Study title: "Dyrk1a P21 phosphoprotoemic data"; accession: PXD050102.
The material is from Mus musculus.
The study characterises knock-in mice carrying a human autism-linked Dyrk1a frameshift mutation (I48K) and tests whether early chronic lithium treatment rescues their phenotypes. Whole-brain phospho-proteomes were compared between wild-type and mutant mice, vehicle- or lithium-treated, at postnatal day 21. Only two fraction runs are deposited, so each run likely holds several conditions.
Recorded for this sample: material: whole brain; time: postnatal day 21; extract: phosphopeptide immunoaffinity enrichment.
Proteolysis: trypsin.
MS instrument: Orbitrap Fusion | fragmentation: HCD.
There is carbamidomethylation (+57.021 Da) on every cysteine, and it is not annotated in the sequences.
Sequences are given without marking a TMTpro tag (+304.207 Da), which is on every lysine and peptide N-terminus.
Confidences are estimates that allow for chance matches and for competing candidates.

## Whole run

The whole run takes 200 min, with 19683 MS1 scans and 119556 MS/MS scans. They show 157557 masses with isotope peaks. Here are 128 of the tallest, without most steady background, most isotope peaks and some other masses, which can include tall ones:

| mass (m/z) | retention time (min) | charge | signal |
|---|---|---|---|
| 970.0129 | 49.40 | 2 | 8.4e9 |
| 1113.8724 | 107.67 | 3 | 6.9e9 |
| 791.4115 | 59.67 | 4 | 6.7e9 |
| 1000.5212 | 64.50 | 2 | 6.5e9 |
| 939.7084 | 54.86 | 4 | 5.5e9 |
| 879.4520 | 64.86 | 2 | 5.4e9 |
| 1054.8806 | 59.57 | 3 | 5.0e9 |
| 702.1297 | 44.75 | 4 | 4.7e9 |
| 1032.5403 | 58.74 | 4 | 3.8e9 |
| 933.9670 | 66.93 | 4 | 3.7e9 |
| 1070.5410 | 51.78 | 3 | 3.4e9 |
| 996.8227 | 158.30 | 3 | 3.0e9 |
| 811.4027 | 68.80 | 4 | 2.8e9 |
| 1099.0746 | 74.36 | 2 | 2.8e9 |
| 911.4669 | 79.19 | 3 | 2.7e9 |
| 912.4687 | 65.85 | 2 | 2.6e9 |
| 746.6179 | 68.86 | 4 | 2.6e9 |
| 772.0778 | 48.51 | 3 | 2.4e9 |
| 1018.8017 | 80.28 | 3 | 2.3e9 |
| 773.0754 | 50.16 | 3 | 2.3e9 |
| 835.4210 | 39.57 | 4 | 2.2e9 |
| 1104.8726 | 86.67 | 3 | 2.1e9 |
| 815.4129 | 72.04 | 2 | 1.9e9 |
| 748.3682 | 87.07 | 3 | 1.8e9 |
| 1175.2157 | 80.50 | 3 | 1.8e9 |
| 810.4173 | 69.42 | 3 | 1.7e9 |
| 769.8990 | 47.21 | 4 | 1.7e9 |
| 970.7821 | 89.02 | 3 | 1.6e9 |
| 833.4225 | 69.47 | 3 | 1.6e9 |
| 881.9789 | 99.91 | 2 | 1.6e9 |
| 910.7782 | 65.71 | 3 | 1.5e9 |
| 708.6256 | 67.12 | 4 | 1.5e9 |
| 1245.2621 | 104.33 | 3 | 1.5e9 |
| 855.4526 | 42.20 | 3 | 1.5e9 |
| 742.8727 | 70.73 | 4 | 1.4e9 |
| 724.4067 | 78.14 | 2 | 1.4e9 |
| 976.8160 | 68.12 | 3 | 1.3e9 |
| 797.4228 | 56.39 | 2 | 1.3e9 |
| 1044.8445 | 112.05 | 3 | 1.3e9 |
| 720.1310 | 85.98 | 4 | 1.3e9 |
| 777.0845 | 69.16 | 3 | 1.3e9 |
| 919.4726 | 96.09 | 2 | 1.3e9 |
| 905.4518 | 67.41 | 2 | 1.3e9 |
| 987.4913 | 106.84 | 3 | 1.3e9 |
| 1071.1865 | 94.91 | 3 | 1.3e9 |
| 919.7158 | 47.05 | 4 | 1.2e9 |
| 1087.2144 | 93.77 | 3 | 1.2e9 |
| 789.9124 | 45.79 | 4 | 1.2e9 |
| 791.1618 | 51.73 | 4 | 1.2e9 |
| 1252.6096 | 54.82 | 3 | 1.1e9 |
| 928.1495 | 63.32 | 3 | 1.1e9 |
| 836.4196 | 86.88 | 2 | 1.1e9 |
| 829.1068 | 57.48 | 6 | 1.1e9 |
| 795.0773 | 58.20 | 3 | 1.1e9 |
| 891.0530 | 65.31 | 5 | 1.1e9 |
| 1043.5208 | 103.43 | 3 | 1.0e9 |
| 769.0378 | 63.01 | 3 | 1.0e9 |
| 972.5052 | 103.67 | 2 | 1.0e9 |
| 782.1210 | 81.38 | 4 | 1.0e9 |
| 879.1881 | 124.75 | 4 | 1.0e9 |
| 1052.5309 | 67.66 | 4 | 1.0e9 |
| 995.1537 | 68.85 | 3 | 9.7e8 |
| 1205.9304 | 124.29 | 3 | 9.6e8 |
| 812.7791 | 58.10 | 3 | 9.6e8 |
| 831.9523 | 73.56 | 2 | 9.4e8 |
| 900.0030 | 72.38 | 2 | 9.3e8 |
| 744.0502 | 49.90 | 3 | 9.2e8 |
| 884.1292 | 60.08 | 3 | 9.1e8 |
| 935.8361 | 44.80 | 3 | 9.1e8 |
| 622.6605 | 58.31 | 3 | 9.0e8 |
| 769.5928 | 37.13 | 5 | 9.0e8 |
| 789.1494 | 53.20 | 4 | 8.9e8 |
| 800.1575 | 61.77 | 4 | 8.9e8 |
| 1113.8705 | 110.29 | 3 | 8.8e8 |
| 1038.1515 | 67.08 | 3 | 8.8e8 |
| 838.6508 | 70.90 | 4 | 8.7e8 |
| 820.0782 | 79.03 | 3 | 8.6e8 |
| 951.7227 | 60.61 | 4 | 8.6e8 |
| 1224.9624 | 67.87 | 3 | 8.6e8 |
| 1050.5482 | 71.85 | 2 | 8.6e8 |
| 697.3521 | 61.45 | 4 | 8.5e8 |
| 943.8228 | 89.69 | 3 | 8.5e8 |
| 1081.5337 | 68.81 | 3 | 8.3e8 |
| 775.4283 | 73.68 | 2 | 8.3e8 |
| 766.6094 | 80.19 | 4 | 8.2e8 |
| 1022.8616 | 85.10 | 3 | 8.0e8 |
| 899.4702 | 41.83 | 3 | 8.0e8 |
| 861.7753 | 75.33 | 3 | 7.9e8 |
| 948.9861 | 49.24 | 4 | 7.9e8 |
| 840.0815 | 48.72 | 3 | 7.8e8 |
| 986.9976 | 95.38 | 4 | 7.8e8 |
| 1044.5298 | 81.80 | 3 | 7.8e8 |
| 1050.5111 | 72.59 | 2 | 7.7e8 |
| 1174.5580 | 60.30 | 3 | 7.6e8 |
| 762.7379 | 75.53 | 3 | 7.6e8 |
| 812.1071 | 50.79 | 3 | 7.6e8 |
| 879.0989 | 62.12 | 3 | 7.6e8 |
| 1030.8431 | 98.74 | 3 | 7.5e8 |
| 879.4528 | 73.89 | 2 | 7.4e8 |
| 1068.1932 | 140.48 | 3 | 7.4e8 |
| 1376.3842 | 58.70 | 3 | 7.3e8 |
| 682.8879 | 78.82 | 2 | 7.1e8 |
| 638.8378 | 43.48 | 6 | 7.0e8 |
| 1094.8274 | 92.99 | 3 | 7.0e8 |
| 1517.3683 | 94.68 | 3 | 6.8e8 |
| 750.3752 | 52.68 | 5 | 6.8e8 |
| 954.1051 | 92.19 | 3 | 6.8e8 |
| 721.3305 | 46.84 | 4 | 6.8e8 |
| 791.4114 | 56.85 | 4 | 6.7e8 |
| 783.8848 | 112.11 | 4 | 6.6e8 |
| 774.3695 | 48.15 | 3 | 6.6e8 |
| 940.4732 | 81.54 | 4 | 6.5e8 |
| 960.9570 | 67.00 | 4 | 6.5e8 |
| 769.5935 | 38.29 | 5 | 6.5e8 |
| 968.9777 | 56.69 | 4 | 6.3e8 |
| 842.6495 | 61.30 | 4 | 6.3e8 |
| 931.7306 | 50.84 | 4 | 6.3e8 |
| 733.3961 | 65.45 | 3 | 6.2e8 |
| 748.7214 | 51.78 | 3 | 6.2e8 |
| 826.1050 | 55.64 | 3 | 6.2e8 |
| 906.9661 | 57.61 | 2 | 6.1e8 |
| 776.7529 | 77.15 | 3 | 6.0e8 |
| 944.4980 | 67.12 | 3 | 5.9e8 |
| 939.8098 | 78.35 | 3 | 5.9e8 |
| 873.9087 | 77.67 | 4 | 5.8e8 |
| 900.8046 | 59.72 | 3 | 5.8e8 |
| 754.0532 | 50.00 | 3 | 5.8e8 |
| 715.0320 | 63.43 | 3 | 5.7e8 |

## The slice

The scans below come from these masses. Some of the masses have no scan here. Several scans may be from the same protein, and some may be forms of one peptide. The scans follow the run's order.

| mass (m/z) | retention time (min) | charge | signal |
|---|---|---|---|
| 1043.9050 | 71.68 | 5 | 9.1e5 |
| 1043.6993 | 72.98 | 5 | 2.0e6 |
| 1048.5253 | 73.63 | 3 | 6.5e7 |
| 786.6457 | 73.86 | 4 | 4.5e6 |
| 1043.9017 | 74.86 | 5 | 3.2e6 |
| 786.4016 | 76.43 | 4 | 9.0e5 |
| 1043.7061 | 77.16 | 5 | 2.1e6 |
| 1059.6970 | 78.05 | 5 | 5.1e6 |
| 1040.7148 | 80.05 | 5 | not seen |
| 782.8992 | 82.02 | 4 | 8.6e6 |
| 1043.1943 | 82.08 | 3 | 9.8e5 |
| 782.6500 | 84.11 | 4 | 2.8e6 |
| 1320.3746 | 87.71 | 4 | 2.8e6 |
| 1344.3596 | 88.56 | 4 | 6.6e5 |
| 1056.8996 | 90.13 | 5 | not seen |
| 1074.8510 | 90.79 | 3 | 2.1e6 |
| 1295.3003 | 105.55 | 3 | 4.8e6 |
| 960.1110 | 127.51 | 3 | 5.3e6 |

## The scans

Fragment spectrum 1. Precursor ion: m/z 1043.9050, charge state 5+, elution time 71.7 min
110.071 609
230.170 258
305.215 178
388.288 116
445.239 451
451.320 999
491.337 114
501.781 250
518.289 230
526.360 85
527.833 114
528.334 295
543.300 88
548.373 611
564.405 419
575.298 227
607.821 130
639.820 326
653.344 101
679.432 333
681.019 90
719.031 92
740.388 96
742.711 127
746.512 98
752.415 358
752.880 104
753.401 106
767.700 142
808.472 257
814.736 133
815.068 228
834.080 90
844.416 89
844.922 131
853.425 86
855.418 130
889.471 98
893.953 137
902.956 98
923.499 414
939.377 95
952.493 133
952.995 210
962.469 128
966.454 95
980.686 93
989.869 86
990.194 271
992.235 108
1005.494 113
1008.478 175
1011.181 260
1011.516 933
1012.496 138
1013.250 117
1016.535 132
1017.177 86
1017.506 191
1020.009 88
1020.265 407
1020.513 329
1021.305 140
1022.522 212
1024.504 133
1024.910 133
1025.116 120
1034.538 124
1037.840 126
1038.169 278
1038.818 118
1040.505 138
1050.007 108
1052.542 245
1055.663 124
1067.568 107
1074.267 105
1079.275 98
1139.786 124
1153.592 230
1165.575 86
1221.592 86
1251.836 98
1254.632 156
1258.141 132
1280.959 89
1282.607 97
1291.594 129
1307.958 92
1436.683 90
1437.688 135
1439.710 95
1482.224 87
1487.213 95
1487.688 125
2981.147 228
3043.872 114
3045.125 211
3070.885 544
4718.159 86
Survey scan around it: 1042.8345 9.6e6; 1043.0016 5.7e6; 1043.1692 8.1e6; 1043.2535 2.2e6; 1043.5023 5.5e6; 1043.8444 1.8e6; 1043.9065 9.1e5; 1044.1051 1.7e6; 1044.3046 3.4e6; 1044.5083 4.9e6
ID: SSSSVHLM(+15.99)EPQTTVVHNATDGIKGS(+79.97)TESCNTTTEDEDLK isolated at M+1
Confidence: outside chance, 35%
Other candidates: SSSSVHLM(+15.99)EPQTTVVHNATDGIKGSTES(+79.97)CNTTTEDEDLK isolated at M+1 (outside chance, 30%); SSSSVHLM(+15.99)EPQTTVVHNATDGIKGST(+79.97)ESCNTTTEDEDLK isolated at M+1 (outside chance, 15%); SSSSVHLM(+15.99)EPQTTVVHNATDGIKGSTESCNT(+79.97)TTEDEDLK isolated at M+1 (outside chance, 10%)
Source protein: Calcium/calmodulin-dependent protein kinase II gamma (Camk2g, A0A286YCB8)
What each peak is for the first candidate: 110.07 = imm H | 305.22 = cleaved tag | 445.24 = b6++ | 451.32 = y1 | 501.78 = b7++ | 564.41 = y2 | 575.30 = b8++ | 639.82 = b9++ | 653.34 = b4 | 679.43 = y3 | 681.02 = b16+++ | 719.03 = b17+++ | 742.71 = b18+++ | 752.42 = b5 | 808.47 = y4 | 814.74 = b20+++ | 815.07 = b20+++ M+1 | 844.42 = b13-H2O++ | 844.92 = b13-H2O++ M+1 | 853.43 = b13++ | 889.47 = b6 | 893.95 = b14-H2O++ | 902.96 = b14++ | 923.50 = y5 | 952.49 = b15++ | 953.00 = b15++ M+1 | 1034.54 = b24+++ | 1052.54 = y6 | 1153.59 = y7 | 1221.59 = b20++ | 1254.63 = y8

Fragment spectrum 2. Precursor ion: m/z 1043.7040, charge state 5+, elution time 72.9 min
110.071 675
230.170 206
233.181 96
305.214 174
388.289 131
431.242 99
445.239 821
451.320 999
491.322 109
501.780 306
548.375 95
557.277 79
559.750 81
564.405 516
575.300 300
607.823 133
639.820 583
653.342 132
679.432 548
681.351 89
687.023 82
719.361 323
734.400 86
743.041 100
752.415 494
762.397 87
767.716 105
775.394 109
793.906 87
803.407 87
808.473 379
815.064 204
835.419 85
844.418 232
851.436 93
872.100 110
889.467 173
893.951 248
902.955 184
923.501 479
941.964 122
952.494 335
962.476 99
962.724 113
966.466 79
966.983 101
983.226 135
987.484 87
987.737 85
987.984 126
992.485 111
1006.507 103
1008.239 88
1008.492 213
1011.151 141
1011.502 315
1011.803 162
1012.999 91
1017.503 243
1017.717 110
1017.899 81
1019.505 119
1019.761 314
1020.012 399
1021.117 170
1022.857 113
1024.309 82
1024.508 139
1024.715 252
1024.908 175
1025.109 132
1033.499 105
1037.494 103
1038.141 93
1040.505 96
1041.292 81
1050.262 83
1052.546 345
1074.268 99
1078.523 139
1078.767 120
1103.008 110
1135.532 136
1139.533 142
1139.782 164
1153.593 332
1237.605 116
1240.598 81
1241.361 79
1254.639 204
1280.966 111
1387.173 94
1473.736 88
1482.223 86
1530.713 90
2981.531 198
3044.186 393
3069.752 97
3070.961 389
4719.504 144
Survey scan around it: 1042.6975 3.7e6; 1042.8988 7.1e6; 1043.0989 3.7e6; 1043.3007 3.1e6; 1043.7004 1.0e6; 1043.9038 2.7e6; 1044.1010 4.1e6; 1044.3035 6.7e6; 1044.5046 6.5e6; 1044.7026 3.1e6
ID: SSSSVHLM(+15.99)EPQT(+79.97)TVVHNATDGIKGSTESCNTTTEDEDLK
Confidence: outside chance, 30%
Other candidates: SSSSVHLM(+15.99)EPQTTVVHNATDGIKGS(+79.97)TESCNTTTEDEDLK (outside chance, 15%); SSSSVHLM(+15.99)EPQTTVVHNATDGIKGSTES(+79.97)CNTTTEDEDLK (outside chance, 15%); SSSSVHLM(+15.99)EPQTT(+79.97)VVHNATDGIKGSTESCNTTTEDEDLK (outside chance, 10%)
Source protein: Calcium/calmodulin-dependent protein kinase II gamma (Camk2g, A0A286YCB8), if the peptide is right
What each peak is for the first candidate: 110.07 = imm H | 305.21 = cleaved tag | 445.24 = b6++ | 451.32 = y1 | 501.78 = b7++ | 564.41 = y2 | 575.30 = b8++ | 639.82 = b9++ | 653.34 = b4 | 679.43 = y3 | 734.40 = b5-H2O | 752.42 = b5 | 808.47 = y4 | 844.42 = b13-H3PO4++ | 889.47 = b6 | 893.95 = b14-H3PO4++ | 923.50 = y5 | 992.49 = b15++ | 1052.55 = y6 | 1153.59 = y7 | 1237.61 = y8-NH3 | 1254.64 = y8 | 1482.22 = y22-NH3++

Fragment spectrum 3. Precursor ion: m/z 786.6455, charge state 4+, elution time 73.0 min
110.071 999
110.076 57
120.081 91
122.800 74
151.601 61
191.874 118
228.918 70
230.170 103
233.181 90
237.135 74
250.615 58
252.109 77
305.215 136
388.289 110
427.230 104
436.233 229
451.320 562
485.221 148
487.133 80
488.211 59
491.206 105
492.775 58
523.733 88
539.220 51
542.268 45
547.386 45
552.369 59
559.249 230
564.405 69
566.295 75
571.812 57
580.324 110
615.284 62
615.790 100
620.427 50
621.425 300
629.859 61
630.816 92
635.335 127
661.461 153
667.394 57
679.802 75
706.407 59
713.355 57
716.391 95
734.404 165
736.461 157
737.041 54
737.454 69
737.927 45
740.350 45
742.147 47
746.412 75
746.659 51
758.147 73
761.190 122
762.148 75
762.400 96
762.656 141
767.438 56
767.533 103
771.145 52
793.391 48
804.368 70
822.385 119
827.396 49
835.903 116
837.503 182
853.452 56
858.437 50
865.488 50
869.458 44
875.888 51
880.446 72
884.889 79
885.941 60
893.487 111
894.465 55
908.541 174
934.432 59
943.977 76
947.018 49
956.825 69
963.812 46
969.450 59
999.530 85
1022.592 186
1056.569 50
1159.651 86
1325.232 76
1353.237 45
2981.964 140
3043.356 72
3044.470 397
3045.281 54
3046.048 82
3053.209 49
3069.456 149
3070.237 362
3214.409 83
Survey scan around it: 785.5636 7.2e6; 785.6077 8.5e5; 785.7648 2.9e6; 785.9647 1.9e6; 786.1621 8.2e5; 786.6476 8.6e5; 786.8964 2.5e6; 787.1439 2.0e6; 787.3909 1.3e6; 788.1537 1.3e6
ID: S(+79.97)SSSVHLM(+15.99)EPQ(+0.98)TTVVHNATDGIK
Confidence: favoured, 65%
Other candidates: S(+79.97)SSSVHLM(+15.99)EPQTTVVHNATDGIK isolated at M+1 (outside chance, 10%); SS(+79.97)SSVHLM(+15.99)EPQTTVVHNATDGIK isolated at M+1 (outside chance, 10%)
Source protein: Calcium/calmodulin-dependent protein kinase II gamma (Camk2g, A0A286YCB8)
What each peak is for the first candidate: 110.07 = imm H | 237.14 = VH internal | 252.11 = HN internal | 305.22 = cleaved tag | 436.23 = b6-H3PO4++ | 451.32 = y1 | 485.22 = b6++ | 492.78 = b7-H3PO4++ | 547.39 = y2-NH3 | 559.25 = b2 | 564.41 = y2 | 566.30 = b8-H3PO4++ | 571.81 = y8-NH3++ | 580.32 = y8++ | 615.28 = b8++ | 621.43 = y3 | 629.86 = y9++ | 630.82 = b9-H3PO4++ | 635.34 = b4-H3PO4 | 679.80 = b9++ | 734.40 = b5-H3PO4 | 736.46 = y4 | 762.15 = p-H3PO4++++ | 762.40 = p-H3PO4++++ M+1 | 762.66 = p-H3PO4++++ M+2 | 837.50 = y5 | 884.89 = b13-H2O++ | 893.49 = y14++ | 908.54 = y6 | 934.43 = b14-H2O++ | 943.98 = b15-H3PO4++ | 969.45 = b6 | 1022.59 = y7 | 1159.65 = y8

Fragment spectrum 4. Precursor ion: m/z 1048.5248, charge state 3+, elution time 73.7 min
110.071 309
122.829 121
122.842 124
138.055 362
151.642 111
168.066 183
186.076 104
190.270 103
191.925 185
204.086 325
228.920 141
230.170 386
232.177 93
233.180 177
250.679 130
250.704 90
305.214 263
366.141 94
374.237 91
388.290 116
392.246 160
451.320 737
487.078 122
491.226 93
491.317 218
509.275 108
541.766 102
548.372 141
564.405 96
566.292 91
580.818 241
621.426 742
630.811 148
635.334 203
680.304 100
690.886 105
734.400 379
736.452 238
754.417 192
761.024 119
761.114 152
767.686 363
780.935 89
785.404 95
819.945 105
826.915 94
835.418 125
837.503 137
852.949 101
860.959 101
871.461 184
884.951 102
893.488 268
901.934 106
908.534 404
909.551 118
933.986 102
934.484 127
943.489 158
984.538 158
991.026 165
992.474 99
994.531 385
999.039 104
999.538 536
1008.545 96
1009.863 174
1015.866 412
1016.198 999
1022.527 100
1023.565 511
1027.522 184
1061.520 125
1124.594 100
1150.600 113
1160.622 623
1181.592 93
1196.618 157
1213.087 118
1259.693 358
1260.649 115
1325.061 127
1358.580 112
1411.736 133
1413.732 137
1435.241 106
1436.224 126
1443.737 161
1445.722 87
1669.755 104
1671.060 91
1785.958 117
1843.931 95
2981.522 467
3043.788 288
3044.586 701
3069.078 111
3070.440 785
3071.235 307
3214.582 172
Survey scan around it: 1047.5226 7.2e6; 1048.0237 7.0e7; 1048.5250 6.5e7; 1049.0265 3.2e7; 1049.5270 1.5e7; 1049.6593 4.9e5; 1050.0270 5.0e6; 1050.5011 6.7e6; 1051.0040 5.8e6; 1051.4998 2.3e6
ID: SS(+79.97)SSVHLM(+15.99)EPQTTVVHN(+0.98)ATDGIK
Confidence: probable, 90%
Other candidates: none
Source protein: Calcium/calmodulin-dependent protein kinase II gamma (Camk2g, A0A286YCB8)
What each peak is: 110.07 = imm H | 305.21 = cleaved tag | 392.25 = b1 | 451.32 = y1 | 541.77 = b7++ | 564.41 = y2 | 566.29 = b8-H3PO4++ | 580.82 = y8++ | 621.43 = y3 | 630.81 = b9-H3PO4++ | 635.33 = b4-H3PO4 | 734.40 = b5-H3PO4 | 736.45 = y4 | 780.94 = y12++ | 837.50 = y5 | 871.46 = b6-H3PO4 | 893.49 = y14++ | 908.53 = y6 | 943.49 = b15-H3PO4++ | 984.54 = b7-H3PO4 | 992.47 = b15++ | 1015.87 = p-H3PO4+++ | 1016.20 = p-H3PO4+++ M+1 | 1022.53 = y16-H2O++ | 1023.57 = y7 | 1160.62 = y8 | 1213.09 = b20-H3PO4++ | 1259.69 = y9 | 1785.96 = y14

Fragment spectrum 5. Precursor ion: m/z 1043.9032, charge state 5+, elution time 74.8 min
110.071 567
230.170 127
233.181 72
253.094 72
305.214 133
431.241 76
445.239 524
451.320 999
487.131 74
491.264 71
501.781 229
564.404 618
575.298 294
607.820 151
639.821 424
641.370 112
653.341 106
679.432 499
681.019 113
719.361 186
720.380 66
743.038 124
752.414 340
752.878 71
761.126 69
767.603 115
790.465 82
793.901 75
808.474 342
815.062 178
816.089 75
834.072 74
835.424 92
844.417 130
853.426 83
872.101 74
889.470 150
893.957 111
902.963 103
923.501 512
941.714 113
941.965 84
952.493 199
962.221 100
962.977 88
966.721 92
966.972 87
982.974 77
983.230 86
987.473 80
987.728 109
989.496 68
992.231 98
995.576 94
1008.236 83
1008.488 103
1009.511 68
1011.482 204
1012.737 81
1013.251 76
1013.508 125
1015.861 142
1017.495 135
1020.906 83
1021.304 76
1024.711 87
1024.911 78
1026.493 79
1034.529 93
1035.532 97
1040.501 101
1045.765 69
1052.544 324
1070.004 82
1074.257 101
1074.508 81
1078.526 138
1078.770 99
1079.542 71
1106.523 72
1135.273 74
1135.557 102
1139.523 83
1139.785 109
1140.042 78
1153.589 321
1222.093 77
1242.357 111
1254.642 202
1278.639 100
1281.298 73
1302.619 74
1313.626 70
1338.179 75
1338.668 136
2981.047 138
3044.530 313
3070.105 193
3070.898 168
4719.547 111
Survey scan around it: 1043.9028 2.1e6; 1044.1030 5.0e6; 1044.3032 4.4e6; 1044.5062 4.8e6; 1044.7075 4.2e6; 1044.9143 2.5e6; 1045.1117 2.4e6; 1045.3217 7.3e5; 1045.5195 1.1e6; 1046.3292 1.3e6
ID: SSSSVHLM(+15.99)EPQTTVVHN(+0.98)AT(+79.97)DGIKGSTESCNTTTEDEDLK
Confidence: outside chance, 20%
Other candidates: SSSSVHLM(+15.99)EPQTTVVHNATDGIKGS(+79.97)TESCNTTTEDEDLK isolated at M+1 (outside chance, 20%); SSSSVHLM(+15.99)EPQTTVVHNATDGIKGSTES(+79.97)CNTTTEDEDLK isolated at M+1 (outside chance, 20%); SSSSVHLM(+15.99)EPQTTVVHNATDGIKGST(+79.97)ESCNTTTEDEDLK isolated at M+1 (outside chance, 10%)
Source protein: Calcium/calmodulin-dependent protein kinase II gamma (Camk2g, A0A286YCB8), if the peptide is right
What each peak is for the first candidate: 110.07 = imm H | 253.09 = HN(+0.98) internal | 305.21 = cleaved tag | 445.24 = b6++ | 451.32 = y1 | 501.78 = b7++ | 564.40 = y2 | 575.30 = b8++ | 639.82 = b9++ | 653.34 = b4 | 679.43 = y3 | 681.02 = b16+++ | 719.36 = b17+++ | 743.04 = b18+++ | 752.41 = b5 | 790.47 = y4-H2O | 793.90 = b12-H2O++ | 808.47 = y4 | 844.42 = b13-H2O++ | 853.43 = b13++ | 889.47 = b6 | 893.96 = b14-H2O++ | 902.96 = b14++ | 923.50 = y5 | 952.49 = b15++ | 1034.53 = y6-H2O | 1035.53 = y6-H2O M+1 | 1040.50 = p-NH3^5 | 1052.54 = y6 | 1078.53 = b17++ | 1153.59 = y7 | 1254.64 = y8 | 1278.64 = b9 | 1338.18 = y19-H2O++ | 1338.67 = y9-NH3

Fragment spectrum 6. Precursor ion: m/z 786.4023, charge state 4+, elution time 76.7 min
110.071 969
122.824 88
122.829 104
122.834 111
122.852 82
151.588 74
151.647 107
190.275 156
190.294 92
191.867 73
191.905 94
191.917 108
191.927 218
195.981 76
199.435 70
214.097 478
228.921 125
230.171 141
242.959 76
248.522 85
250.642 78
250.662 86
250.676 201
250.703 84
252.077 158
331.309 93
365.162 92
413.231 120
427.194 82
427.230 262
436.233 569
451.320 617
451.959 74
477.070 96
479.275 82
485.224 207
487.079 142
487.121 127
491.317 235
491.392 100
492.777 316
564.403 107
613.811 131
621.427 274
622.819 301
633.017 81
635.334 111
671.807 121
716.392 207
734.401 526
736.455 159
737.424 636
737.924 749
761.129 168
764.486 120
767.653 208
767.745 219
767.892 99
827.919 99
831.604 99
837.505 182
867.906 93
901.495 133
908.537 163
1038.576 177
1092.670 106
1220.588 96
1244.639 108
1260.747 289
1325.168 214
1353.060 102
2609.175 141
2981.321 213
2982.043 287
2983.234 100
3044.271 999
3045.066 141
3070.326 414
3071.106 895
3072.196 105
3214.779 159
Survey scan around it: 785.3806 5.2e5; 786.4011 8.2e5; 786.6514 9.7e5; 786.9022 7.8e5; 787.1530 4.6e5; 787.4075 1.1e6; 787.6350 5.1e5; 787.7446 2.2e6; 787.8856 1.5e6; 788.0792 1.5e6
ID: SSS(+79.97)SVHLMEPQTTVVH(+15.99)NATDGIK
Confidence: uncertain, 45%
Other candidates: SSSS(+79.97)VHLM(+15.99)EPQTTVVHNATDGIK (outside chance, 25%); SSS(+79.97)SVHLM(+15.99)EPQTTVVHNATDGIK (outside chance, 20%)
Source protein: Calcium/calmodulin-dependent protein kinase II gamma (Camk2g, A0A286YCB8)
What each peak is for the first candidate: 110.07 = imm H | 436.23 = b6-H3PO4++ | 451.32 = y1 | 479.28 = b2 | 485.22 = b6++ | 492.78 = b7-H3PO4++ | 564.40 = y2 | 621.43 = y3 | 622.82 = b9-H3PO4++ | 635.33 = b4-H3PO4 | 671.81 = b9++ | 734.40 = b5-H3PO4 | 736.46 = y4 | 737.92 = y11++ | 837.51 = y5 | 908.54 = y6 | 1244.64 = b9-H3PO4

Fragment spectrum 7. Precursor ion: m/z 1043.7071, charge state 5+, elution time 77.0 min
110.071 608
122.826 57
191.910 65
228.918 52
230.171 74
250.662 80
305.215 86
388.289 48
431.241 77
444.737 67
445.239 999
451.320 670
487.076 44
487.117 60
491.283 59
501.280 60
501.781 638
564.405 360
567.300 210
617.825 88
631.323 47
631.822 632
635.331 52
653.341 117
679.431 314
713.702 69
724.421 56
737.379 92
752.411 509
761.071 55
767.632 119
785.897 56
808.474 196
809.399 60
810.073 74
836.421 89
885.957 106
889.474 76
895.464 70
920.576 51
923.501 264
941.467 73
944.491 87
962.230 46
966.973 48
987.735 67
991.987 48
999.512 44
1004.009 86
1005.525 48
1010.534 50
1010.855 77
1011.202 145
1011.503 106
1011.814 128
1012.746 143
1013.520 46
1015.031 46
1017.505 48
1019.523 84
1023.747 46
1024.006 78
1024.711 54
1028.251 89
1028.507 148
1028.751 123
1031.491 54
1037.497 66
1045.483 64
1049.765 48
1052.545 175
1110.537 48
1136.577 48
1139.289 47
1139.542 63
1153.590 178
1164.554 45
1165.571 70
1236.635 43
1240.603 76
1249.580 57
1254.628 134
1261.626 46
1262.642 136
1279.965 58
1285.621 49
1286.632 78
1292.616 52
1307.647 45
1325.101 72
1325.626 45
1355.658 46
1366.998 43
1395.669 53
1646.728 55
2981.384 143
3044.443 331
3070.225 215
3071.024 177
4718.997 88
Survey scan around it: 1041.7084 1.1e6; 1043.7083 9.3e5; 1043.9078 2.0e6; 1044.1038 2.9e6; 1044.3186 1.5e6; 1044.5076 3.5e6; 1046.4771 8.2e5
ID: SSSSVHLMEPQT(+79.97)TVVH(+15.99)NATDGIKGSTESCNTTTEDEDLK
Confidence: probable, 90%
Other candidates: none
Source protein: Calcium/calmodulin-dependent protein kinase II gamma (Camk2g, A0A286YCB8)
What each peak is: 110.07 = imm H | 305.22 = cleaved tag | 445.24 = b6++ | 451.32 = y1 | 501.78 = b7++ | 564.41 = y2 | 567.30 = b8++ | 631.82 = b9++ | 635.33 = b4-H2O | 653.34 = b4 | 679.43 = y3 | 724.42 = a5 | 752.41 = b5 | 785.90 = b12-H3PO4++ | 808.47 = y4 | 836.42 = b13-H3PO4++ | 885.96 = b14-H3PO4++ | 889.47 = b6 | 923.50 = y5 | 1052.55 = y6 | 1153.59 = y7 | 1236.64 = y8-H2O | 1254.63 = y8 | 1262.64 = b9

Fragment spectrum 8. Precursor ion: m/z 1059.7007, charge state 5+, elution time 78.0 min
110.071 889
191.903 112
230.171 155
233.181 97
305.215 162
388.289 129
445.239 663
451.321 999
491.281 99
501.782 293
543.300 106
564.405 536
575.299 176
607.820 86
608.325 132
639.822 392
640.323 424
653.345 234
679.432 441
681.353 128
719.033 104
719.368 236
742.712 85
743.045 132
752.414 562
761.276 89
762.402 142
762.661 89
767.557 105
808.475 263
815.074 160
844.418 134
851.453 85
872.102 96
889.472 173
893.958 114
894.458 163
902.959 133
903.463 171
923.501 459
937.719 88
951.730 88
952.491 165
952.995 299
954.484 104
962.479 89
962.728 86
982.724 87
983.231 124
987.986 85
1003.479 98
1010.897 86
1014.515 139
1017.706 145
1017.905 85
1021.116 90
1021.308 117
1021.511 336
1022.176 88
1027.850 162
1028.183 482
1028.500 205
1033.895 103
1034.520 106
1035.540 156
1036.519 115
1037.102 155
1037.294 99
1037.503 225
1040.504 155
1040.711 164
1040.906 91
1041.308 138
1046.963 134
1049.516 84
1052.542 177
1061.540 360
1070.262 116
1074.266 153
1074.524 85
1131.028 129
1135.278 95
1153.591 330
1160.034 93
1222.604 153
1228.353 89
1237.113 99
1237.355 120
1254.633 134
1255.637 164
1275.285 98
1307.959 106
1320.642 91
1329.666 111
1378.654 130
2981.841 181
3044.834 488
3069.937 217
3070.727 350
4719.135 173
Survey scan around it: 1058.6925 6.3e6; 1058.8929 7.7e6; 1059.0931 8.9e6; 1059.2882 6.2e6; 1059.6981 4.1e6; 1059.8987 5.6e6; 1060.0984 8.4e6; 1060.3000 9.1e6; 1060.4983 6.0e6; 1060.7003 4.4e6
ID: SSSSVHLM(+15.99)EPQTTVVHNATDGIKGS(+79.97)TES(+79.97)CNTTTEDEDLK
Confidence: outside chance, 10%
Other candidates: SSSSVHLM(+15.99)EPQTTVVHNAT(+79.97)DGIKGS(+79.97)TESCNTTTEDEDLK (outside chance, 5%); SSSSVHLM(+15.99)EPQTTVVHNAT(+79.97)DGIKGSTES(+79.97)CNTTTEDEDLK (outside chance, 5%); SSSSVHLM(+15.99)EPQTTVVHNATDGIKGS(+79.97)T(+79.97)ESCNTTTEDEDLK (outside chance, 5%)
Source protein: Calcium/calmodulin-dependent protein kinase II gamma (Camk2g, A0A286YCB8), if the peptide is right
What each peak is for the first candidate: 110.07 = imm H | 305.22 = cleaved tag | 445.24 = b6++ | 451.32 = y1 | 501.78 = b7++ | 564.41 = y2 | 575.30 = b8++ | 639.82 = b9++ | 640.32 = b9++ M+1 | 653.35 = b4 | 679.43 = y3 | 719.03 = b17+++ | 719.37 = b17+++ M+1 | 742.71 = b18+++ | 743.05 = b18+++ M+1 | 752.41 = b5 | 808.48 = y4 | 844.42 = b13-H2O++ | 889.47 = b6 | 893.96 = b14-H2O++ | 894.46 = b14-H2O++ M+1 | 902.96 = b14++ | 903.46 = b14++ M+1 | 923.50 = y5 | 952.49 = b15++ | 953.00 = b15++ M+1 | 1052.54 = y6 | 1153.59 = y7 | 1254.63 = y8 | 1255.64 = y8 M+1

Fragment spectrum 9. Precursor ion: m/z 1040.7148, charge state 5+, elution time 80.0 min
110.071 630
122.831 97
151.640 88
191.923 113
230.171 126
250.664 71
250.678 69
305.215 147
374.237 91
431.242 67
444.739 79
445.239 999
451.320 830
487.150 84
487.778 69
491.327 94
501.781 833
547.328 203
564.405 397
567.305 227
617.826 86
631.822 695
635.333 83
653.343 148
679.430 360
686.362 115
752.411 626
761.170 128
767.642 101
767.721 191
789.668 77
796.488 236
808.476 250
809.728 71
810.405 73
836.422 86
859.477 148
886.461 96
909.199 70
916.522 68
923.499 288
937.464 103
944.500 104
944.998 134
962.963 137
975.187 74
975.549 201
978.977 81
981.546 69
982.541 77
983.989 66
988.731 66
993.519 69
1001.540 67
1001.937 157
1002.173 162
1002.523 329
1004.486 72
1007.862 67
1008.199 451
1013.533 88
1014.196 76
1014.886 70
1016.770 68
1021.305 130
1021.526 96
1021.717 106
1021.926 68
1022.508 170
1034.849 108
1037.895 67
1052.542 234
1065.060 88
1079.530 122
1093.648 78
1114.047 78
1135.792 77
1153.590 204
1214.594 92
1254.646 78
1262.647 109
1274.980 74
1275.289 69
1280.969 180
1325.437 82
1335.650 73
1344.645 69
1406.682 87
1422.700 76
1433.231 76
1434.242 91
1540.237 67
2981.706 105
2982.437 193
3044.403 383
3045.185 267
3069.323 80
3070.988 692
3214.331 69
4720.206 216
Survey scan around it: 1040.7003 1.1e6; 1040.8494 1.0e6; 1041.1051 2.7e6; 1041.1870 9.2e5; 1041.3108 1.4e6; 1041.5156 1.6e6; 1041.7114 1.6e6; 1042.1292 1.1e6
ID: SSSSVHLMEPQT(+79.97)TVVHNATDGIKGSTESCNTTTEDEDLK isolated at M+1
Confidence: outside chance, 25%
Other candidates: SSSSVHLMEPQTT(+79.97)VVHNATDGIKGSTESCNTTTEDEDLK isolated at M+1 (outside chance, 25%); SSSSVHLMEPQTTVVHNATDGIKGS(+79.97)TESCNTTTEDEDLK isolated at M+1 (outside chance, 10%); SSSSVHLMEPQTTVVHNATDGIKGSTES(+79.97)CNTTTEDEDLK isolated at M+1 (outside chance, 10%)
Source protein: Calcium/calmodulin-dependent protein kinase II gamma (Camk2g, A0A286YCB8), if the peptide is right
What each peak is for the first candidate: 110.07 = imm H | 305.22 = cleaved tag | 445.24 = b6++ | 451.32 = y1 | 501.78 = b7++ | 564.41 = y2 | 567.31 = b8++ | 631.82 = b9++ | 635.33 = b4-H2O | 653.34 = b4 | 679.43 = y3 | 752.41 = b5 | 808.48 = y4 | 836.42 = b13-H3PO4++ | 923.50 = y5 | 1052.54 = y6 | 1153.59 = y7 | 1254.65 = y8 | 1262.65 = b9 | 4720.21 = y37

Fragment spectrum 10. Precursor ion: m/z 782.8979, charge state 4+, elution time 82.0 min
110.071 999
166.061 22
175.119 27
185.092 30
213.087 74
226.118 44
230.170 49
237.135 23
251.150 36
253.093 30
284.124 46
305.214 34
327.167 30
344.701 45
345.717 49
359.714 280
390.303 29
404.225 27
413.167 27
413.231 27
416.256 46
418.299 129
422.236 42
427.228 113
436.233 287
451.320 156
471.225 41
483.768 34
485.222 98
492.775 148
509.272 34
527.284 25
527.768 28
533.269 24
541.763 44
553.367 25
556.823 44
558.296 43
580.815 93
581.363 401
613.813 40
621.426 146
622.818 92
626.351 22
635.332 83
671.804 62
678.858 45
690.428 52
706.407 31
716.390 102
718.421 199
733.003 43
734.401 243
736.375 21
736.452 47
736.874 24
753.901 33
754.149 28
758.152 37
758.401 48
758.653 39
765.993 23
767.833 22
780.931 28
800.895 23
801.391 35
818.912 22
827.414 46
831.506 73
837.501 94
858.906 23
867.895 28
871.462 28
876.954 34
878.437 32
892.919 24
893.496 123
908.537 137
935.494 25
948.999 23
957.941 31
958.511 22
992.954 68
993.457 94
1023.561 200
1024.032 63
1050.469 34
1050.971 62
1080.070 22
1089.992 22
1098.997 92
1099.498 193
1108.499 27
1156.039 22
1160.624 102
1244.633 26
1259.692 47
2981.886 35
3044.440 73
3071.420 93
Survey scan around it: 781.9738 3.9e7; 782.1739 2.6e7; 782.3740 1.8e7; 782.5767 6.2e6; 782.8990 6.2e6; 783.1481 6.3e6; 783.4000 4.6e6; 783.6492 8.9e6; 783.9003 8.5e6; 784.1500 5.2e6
ID: SSSS(+79.97)VHLMEPQTTVVHN(+0.98)ATDGIK isolated at M+1
Confidence: probable, 90%
Other candidates: none
Source protein: Calcium/calmodulin-dependent protein kinase II gamma (Camk2g, A0A286YCB8)
What each peak is: 110.07 = imm H | 226.12 = PQ internal | 237.14 = VH internal | 251.15 = HL internal | 253.09 = HN(+0.98) internal | 305.21 = cleaved tag | 327.17 = PQT internal | 436.23 = b6-H3PO4++ | 451.32 = y1 | 471.23 = LMEP internal | 485.22 = b6++ | 492.78 = b7-H3PO4++ | 527.28 = PQTTV internal | 541.76 = b7++ | 558.30 = b8-H3PO4++ | 580.82 = y8++ | 621.43 = y3 | 622.82 = b9-H3PO4++ | 626.35 = PQTTVV internal | 635.33 = b4-H3PO4 | 671.80 = b9++ | 734.40 = b5-H3PO4 | 736.45 = y4 | 758.15 = p-H3PO4++++ | 758.40 = p-H3PO4++++ M+1 | 758.65 = p-H3PO4++++ M+2 | 780.93 = y12++ | 837.50 = y5 | 871.46 = b6-H3PO4 | 908.54 = y6 | 935.49 = b15-H3PO4++ | 949.00 = y15-H2O++ | 1023.56 = y7 | 1080.07 = y17++ | 1160.62 = y8 | 1244.63 = b9-H3PO4 | 1259.69 = y9

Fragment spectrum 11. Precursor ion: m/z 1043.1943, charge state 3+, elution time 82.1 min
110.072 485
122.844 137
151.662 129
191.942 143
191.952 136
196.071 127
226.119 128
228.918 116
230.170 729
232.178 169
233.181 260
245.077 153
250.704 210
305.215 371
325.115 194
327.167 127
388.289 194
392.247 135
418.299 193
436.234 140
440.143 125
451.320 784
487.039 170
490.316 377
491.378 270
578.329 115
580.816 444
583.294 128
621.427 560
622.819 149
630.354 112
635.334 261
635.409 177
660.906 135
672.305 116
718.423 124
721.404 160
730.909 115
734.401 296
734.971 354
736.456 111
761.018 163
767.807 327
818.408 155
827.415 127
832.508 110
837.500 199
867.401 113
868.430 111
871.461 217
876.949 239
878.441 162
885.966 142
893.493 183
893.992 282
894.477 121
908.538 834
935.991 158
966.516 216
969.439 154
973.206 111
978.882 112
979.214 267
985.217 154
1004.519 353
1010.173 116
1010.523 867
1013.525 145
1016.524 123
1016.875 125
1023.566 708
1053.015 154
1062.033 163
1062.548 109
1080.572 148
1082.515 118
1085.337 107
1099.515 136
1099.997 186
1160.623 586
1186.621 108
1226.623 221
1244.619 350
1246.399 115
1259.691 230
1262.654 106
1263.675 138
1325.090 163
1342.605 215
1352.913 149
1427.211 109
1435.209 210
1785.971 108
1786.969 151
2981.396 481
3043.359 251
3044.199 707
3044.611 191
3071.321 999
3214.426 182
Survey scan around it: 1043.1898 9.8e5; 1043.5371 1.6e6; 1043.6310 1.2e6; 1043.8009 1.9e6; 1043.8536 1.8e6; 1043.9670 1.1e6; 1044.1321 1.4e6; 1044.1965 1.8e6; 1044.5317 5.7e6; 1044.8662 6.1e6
Relative to scan 4, the neutral mass is about 15.99 Da lighter. Shared peaks include scan 4's y5, y6, y7, y8, y8++, y9, y14 and y14++.
ID: SS(+79.97)SSVHLMEPQTTVVHN(+0.98)ATDGIK
Confidence: probable, 90%
Other candidates: none
Source protein: Calcium/calmodulin-dependent protein kinase II gamma (Camk2g, A0A286YCB8)
What each peak is: 110.07 = imm H | 305.22 = cleaved tag | 327.17 = PQT internal | 392.25 = b1 | 436.23 = b6-H3PO4++ | 451.32 = y1 | 580.82 = y8++ | 621.43 = y3 | 622.82 = b9-H3PO4++ | 630.35 = y9++ | 635.33 = b4-H3PO4 | 721.40 = y11-H2O++ | 734.40 = b5-H3PO4 | 736.46 = y4 | 837.50 = y5 | 871.46 = b6-H3PO4 | 893.49 = y14++ | 893.99 = y14++ M+1 | 908.54 = y6 | 969.44 = b6 | 1023.57 = y7 | 1053.02 = b16++ | 1082.52 = b7 | 1160.62 = y8 | 1244.62 = b9-H3PO4 | 1259.69 = y9 | 1342.61 = b9 | 1785.97 = y14 | 1786.97 = y14 M+1

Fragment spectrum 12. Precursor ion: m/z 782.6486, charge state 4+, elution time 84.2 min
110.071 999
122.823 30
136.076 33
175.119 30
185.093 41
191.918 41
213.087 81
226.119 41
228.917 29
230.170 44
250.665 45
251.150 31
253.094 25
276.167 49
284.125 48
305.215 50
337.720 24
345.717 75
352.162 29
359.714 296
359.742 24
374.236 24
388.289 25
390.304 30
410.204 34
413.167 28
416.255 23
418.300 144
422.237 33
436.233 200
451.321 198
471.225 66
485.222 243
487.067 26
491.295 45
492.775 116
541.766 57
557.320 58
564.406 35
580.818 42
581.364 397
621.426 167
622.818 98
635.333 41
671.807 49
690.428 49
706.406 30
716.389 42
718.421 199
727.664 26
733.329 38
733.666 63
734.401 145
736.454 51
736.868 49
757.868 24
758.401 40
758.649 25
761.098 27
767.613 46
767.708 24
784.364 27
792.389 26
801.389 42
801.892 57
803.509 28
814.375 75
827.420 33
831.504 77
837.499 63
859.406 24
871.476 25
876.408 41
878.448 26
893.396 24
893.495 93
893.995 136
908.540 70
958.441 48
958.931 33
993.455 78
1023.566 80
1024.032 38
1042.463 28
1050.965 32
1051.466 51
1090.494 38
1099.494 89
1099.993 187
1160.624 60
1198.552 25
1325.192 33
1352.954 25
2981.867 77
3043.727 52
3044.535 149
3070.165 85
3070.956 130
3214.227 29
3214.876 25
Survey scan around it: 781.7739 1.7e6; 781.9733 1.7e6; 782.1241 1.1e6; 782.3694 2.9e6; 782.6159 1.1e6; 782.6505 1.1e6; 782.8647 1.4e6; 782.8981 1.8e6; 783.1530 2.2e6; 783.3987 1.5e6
The same neutral mass as scan 11, in a different charge state, but 2 min later. A modification may sit on another residue here, which would move the fragments between the two sites. Shared peaks include that scan's y3, y4, y5, y6, y7, y8, y8++ and y14++.
ID: S(+79.97)SSSVHLMEPQTTVVHN(+0.98)ATDGIK
Confidence: probable, 90%
Other candidates: none
Source protein: Calcium/calmodulin-dependent protein kinase II gamma (Camk2g, A0A286YCB8)
What each peak is: 110.07 = imm H | 226.12 = PQ internal | 251.15 = HL internal | 253.09 = HN(+0.98) internal | 305.22 = cleaved tag | 352.16 = VHN(+0.98) internal | 436.23 = b6-H3PO4++ | 451.32 = y1 | 471.23 = LMEP internal | 485.22 = b6++ | 492.78 = b7-H3PO4++ | 541.77 = b7++ | 564.41 = y2 | 580.82 = y8++ | 621.43 = y3 | 622.82 = b9-H3PO4++ | 635.33 = b4-H3PO4 | 671.81 = b9++ | 734.40 = b5-H3PO4 | 736.45 = y4 | 784.36 = b11++ | 814.38 = b5-H2O | 837.50 = y5 | 876.41 = b13-H2O++ | 893.50 = y14++ | 894.00 = y14++ M+1 | 908.54 = y6 | 1023.57 = y7 | 1160.62 = y8

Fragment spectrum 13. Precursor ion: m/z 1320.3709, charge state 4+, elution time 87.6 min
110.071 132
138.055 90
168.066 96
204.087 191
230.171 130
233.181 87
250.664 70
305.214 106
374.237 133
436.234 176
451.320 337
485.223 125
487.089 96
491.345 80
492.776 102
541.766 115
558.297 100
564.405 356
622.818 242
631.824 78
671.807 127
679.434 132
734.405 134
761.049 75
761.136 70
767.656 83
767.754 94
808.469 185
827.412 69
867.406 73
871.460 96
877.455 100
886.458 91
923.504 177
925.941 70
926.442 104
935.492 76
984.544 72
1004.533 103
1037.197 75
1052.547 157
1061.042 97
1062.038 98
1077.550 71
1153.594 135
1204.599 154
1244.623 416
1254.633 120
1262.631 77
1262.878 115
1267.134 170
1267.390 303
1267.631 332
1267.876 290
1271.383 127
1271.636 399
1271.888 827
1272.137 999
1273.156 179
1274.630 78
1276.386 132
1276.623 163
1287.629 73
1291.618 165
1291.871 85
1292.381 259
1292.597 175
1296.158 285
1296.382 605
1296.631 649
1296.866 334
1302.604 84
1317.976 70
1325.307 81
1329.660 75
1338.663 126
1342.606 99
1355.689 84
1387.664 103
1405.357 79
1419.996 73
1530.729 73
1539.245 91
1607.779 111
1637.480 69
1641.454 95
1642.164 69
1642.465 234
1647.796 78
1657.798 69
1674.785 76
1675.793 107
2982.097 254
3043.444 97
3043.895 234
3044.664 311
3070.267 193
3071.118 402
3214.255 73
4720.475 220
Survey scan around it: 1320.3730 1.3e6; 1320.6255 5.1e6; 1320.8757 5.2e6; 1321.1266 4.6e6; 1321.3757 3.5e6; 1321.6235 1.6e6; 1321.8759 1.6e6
ID: S(+79.97)SSSVHLMEPQTTVVHNATDGIKGS(+79.97)TESCNTTTEDEDLK
Confidence: outside chance, 30%
Other candidates: S(+79.97)SSSVHLMEPQTTVVHNATDGIKGSTES(+79.97)CNTTTEDEDLK (outside chance, 30%); S(+79.97)SSSVHLMEPQTTVVHNATDGIKGST(+79.97)ESCNTTTEDEDLK (outside chance, 15%)
Source protein: Calcium/calmodulin-dependent protein kinase II gamma (Camk2g, A0A286YCB8), if the peptide is right
What each peak is for the first candidate: 110.07 = imm H | 305.21 = cleaved tag | 436.23 = b6-H3PO4++ | 451.32 = y1 | 485.22 = b6++ | 492.78 = b7-H3PO4++ | 541.77 = b7++ | 558.30 = b8-H3PO4++ | 564.41 = y2 | 622.82 = b9-H3PO4++ | 671.81 = b9++ | 679.43 = y3 | 734.41 = b5-H3PO4 | 808.47 = y4 | 871.46 = b6-H3PO4 | 923.50 = y5 | 925.94 = b14-H2O++ | 926.44 = b14-NH3++ | 935.49 = b15-H3PO4++ | 984.54 = b7-H3PO4 | 1052.55 = y6 | 1061.04 = b17-H3PO4++ | 1153.59 = y7 | 1204.60 = b20-H3PO4++ | 1244.62 = b9-H3PO4 | 1254.63 = y8 | 1342.61 = b9 | 1355.69 = y9 | 1530.73 = y22++ | 1657.80 = b25-H2O++

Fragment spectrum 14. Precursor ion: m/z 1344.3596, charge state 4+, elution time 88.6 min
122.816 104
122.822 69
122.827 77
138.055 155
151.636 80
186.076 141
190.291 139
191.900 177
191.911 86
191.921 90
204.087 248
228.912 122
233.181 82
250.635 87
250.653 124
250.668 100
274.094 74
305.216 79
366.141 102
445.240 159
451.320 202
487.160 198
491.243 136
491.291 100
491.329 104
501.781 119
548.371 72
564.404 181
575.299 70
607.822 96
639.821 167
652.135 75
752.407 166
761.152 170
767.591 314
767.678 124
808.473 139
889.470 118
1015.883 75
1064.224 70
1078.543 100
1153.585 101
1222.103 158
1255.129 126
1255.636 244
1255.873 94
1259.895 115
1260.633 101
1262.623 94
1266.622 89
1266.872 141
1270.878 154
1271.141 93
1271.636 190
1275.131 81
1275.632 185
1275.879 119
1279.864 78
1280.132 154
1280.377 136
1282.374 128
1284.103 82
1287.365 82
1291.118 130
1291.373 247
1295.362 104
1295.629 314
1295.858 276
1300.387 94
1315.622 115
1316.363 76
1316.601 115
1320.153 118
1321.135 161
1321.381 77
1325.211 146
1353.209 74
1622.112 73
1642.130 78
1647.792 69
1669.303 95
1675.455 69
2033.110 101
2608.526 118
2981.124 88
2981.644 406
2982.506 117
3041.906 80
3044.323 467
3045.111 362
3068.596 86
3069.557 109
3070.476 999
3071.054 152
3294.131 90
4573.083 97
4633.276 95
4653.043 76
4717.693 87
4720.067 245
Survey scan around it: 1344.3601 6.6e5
ID: no confident match

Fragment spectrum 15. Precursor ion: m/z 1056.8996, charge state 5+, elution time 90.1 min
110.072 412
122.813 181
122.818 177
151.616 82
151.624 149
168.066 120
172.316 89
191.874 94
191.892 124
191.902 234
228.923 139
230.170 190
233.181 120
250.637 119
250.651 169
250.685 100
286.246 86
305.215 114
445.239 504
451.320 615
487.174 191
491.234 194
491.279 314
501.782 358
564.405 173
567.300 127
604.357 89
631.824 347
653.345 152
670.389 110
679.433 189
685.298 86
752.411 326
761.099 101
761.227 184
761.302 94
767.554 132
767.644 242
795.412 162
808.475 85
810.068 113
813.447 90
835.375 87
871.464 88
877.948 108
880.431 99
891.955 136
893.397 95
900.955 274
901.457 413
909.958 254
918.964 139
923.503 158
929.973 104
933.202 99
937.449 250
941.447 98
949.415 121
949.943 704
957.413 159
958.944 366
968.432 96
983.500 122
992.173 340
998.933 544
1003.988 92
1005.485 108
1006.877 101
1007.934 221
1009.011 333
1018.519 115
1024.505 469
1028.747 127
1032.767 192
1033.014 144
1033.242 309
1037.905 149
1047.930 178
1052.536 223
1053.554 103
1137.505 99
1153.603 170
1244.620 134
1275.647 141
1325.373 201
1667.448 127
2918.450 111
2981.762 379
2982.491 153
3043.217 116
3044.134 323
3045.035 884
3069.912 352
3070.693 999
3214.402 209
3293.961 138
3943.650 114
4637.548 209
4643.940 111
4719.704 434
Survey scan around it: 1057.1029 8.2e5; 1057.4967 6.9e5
ID: no reliable match

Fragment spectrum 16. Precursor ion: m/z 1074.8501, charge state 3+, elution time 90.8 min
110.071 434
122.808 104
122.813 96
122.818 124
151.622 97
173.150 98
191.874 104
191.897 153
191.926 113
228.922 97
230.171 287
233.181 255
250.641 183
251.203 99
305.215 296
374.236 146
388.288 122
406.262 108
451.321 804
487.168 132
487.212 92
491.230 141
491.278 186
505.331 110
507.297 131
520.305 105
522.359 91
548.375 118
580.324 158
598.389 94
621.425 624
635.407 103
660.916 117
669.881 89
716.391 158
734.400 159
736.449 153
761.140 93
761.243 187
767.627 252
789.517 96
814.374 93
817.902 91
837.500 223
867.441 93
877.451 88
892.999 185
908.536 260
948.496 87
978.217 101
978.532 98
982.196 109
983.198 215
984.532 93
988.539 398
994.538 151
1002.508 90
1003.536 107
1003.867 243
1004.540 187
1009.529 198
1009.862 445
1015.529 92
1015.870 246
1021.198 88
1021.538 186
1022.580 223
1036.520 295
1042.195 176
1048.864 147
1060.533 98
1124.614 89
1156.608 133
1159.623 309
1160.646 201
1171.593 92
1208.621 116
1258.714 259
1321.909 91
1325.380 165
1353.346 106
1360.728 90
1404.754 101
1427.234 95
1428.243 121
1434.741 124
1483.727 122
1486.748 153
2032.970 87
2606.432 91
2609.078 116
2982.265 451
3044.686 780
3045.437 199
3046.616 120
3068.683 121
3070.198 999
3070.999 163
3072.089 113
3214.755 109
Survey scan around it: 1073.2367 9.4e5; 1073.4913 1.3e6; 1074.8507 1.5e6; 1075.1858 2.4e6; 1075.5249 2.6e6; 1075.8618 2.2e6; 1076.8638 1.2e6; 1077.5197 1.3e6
ID: S(+79.97)SSSVHLM(+15.99)EPQT(+79.97)TVVHNATDGIK
Confidence: outside chance, 20%
Other candidates: S(+79.97)SSS(+79.97)VHLM(+15.99)EPQTTVVHNATDGIK (outside chance, 15%); S(+79.97)SSSVHLM(+15.99)EPQTT(+79.97)VVHNATDGIK (outside chance, 10%); S(+79.97)S(+79.97)SSVHLM(+15.99)EPQTTVVHNATDGIK (outside chance, 10%)
Source protein: Calcium/calmodulin-dependent protein kinase II gamma (Camk2g, A0A286YCB8), if the peptide is right
What each peak is for the first candidate: 110.07 = imm H | 305.22 = cleaved tag | 451.32 = y1 | 580.32 = y8++ | 621.43 = y3 | 734.40 = b5-H3PO4 | 736.45 = y4 | 814.37 = b5-H2O | 837.50 = y5 | 908.54 = y6 | 984.53 = b7-H3PO4 | 1022.58 = y7 | 1042.20 = p-H3PO4+++ | 1258.71 = y9

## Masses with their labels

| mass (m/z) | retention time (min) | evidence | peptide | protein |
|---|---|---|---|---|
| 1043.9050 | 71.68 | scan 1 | SSSSVHLM(+15.99)EPQTTVVHNATDGIKGS(+79.97)TESCNTTTEDEDLK isolated at M+1 (site uncertain) | Camk2g |
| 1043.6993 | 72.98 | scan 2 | SSSSVHLM(+15.99)EPQT(+79.97)TVVHNATDGIKGSTESCNTTTEDEDLK (only a guess) | Camk2g, if the peptide is right |
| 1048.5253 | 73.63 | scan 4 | SS(+79.97)SSVHLM(+15.99)EPQTTVVHN(+0.98)ATDGIK | Camk2g |
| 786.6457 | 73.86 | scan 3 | S(+79.97)SSSVHLM(+15.99)EPQ(+0.98)TTVVHNATDGIK (modification uncertain) | Camk2g |
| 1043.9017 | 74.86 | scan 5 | SSSSVHLM(+15.99)EPQTTVVHN(+0.98)AT(+79.97)DGIKGSTESCNTTTEDEDLK (only a guess) | Camk2g, if the peptide is right |
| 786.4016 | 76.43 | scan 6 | SSS(+79.97)SVHLMEPQTTVVH(+15.99)NATDGIK (site uncertain) | Camk2g |
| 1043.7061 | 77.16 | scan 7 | SSSSVHLMEPQT(+79.97)TVVH(+15.99)NATDGIKGSTESCNTTTEDEDLK | Camk2g |
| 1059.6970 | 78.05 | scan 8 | SSSSVHLM(+15.99)EPQTTVVHNATDGIKGS(+79.97)TES(+79.97)CNTTTEDEDLK (only a guess) | Camk2g, if the peptide is right |
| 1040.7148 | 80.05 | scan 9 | SSSSVHLMEPQT(+79.97)TVVHNATDGIKGSTESCNTTTEDEDLK isolated at M+1 (only a guess) | Camk2g, if the peptide is right |
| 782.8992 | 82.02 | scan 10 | SSSS(+79.97)VHLMEPQTTVVHN(+0.98)ATDGIK isolated at M+1 | Camk2g |
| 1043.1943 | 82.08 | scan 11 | SS(+79.97)SSVHLMEPQTTVVHN(+0.98)ATDGIK | Camk2g |
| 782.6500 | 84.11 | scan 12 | S(+79.97)SSSVHLMEPQTTVVHN(+0.98)ATDGIK | Camk2g |
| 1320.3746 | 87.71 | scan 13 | S(+79.97)SSSVHLMEPQTTVVHNATDGIKGS(+79.97)TESCNTTTEDEDLK (only a guess) | Camk2g, if the peptide is right |
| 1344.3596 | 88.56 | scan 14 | unknown | - |
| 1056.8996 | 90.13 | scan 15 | unknown | - |
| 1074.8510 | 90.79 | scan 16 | S(+79.97)SSSVHLM(+15.99)EPQT(+79.97)TVVHNATDGIK (only a guess) | Camk2g, if the peptide is right |
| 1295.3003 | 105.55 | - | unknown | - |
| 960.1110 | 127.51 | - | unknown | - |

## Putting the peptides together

- Scans 1, 3, 4, 6, 7, 10, 11 and 12: 2 peptides of Calcium/calmodulin-dependent protein kinase II gamma (Camk2g, A0A286YCB8). These scans cover residues 161-199 of its 224 residues. Scans 2, 5, 8, 9, 13 and 16 may belong here too.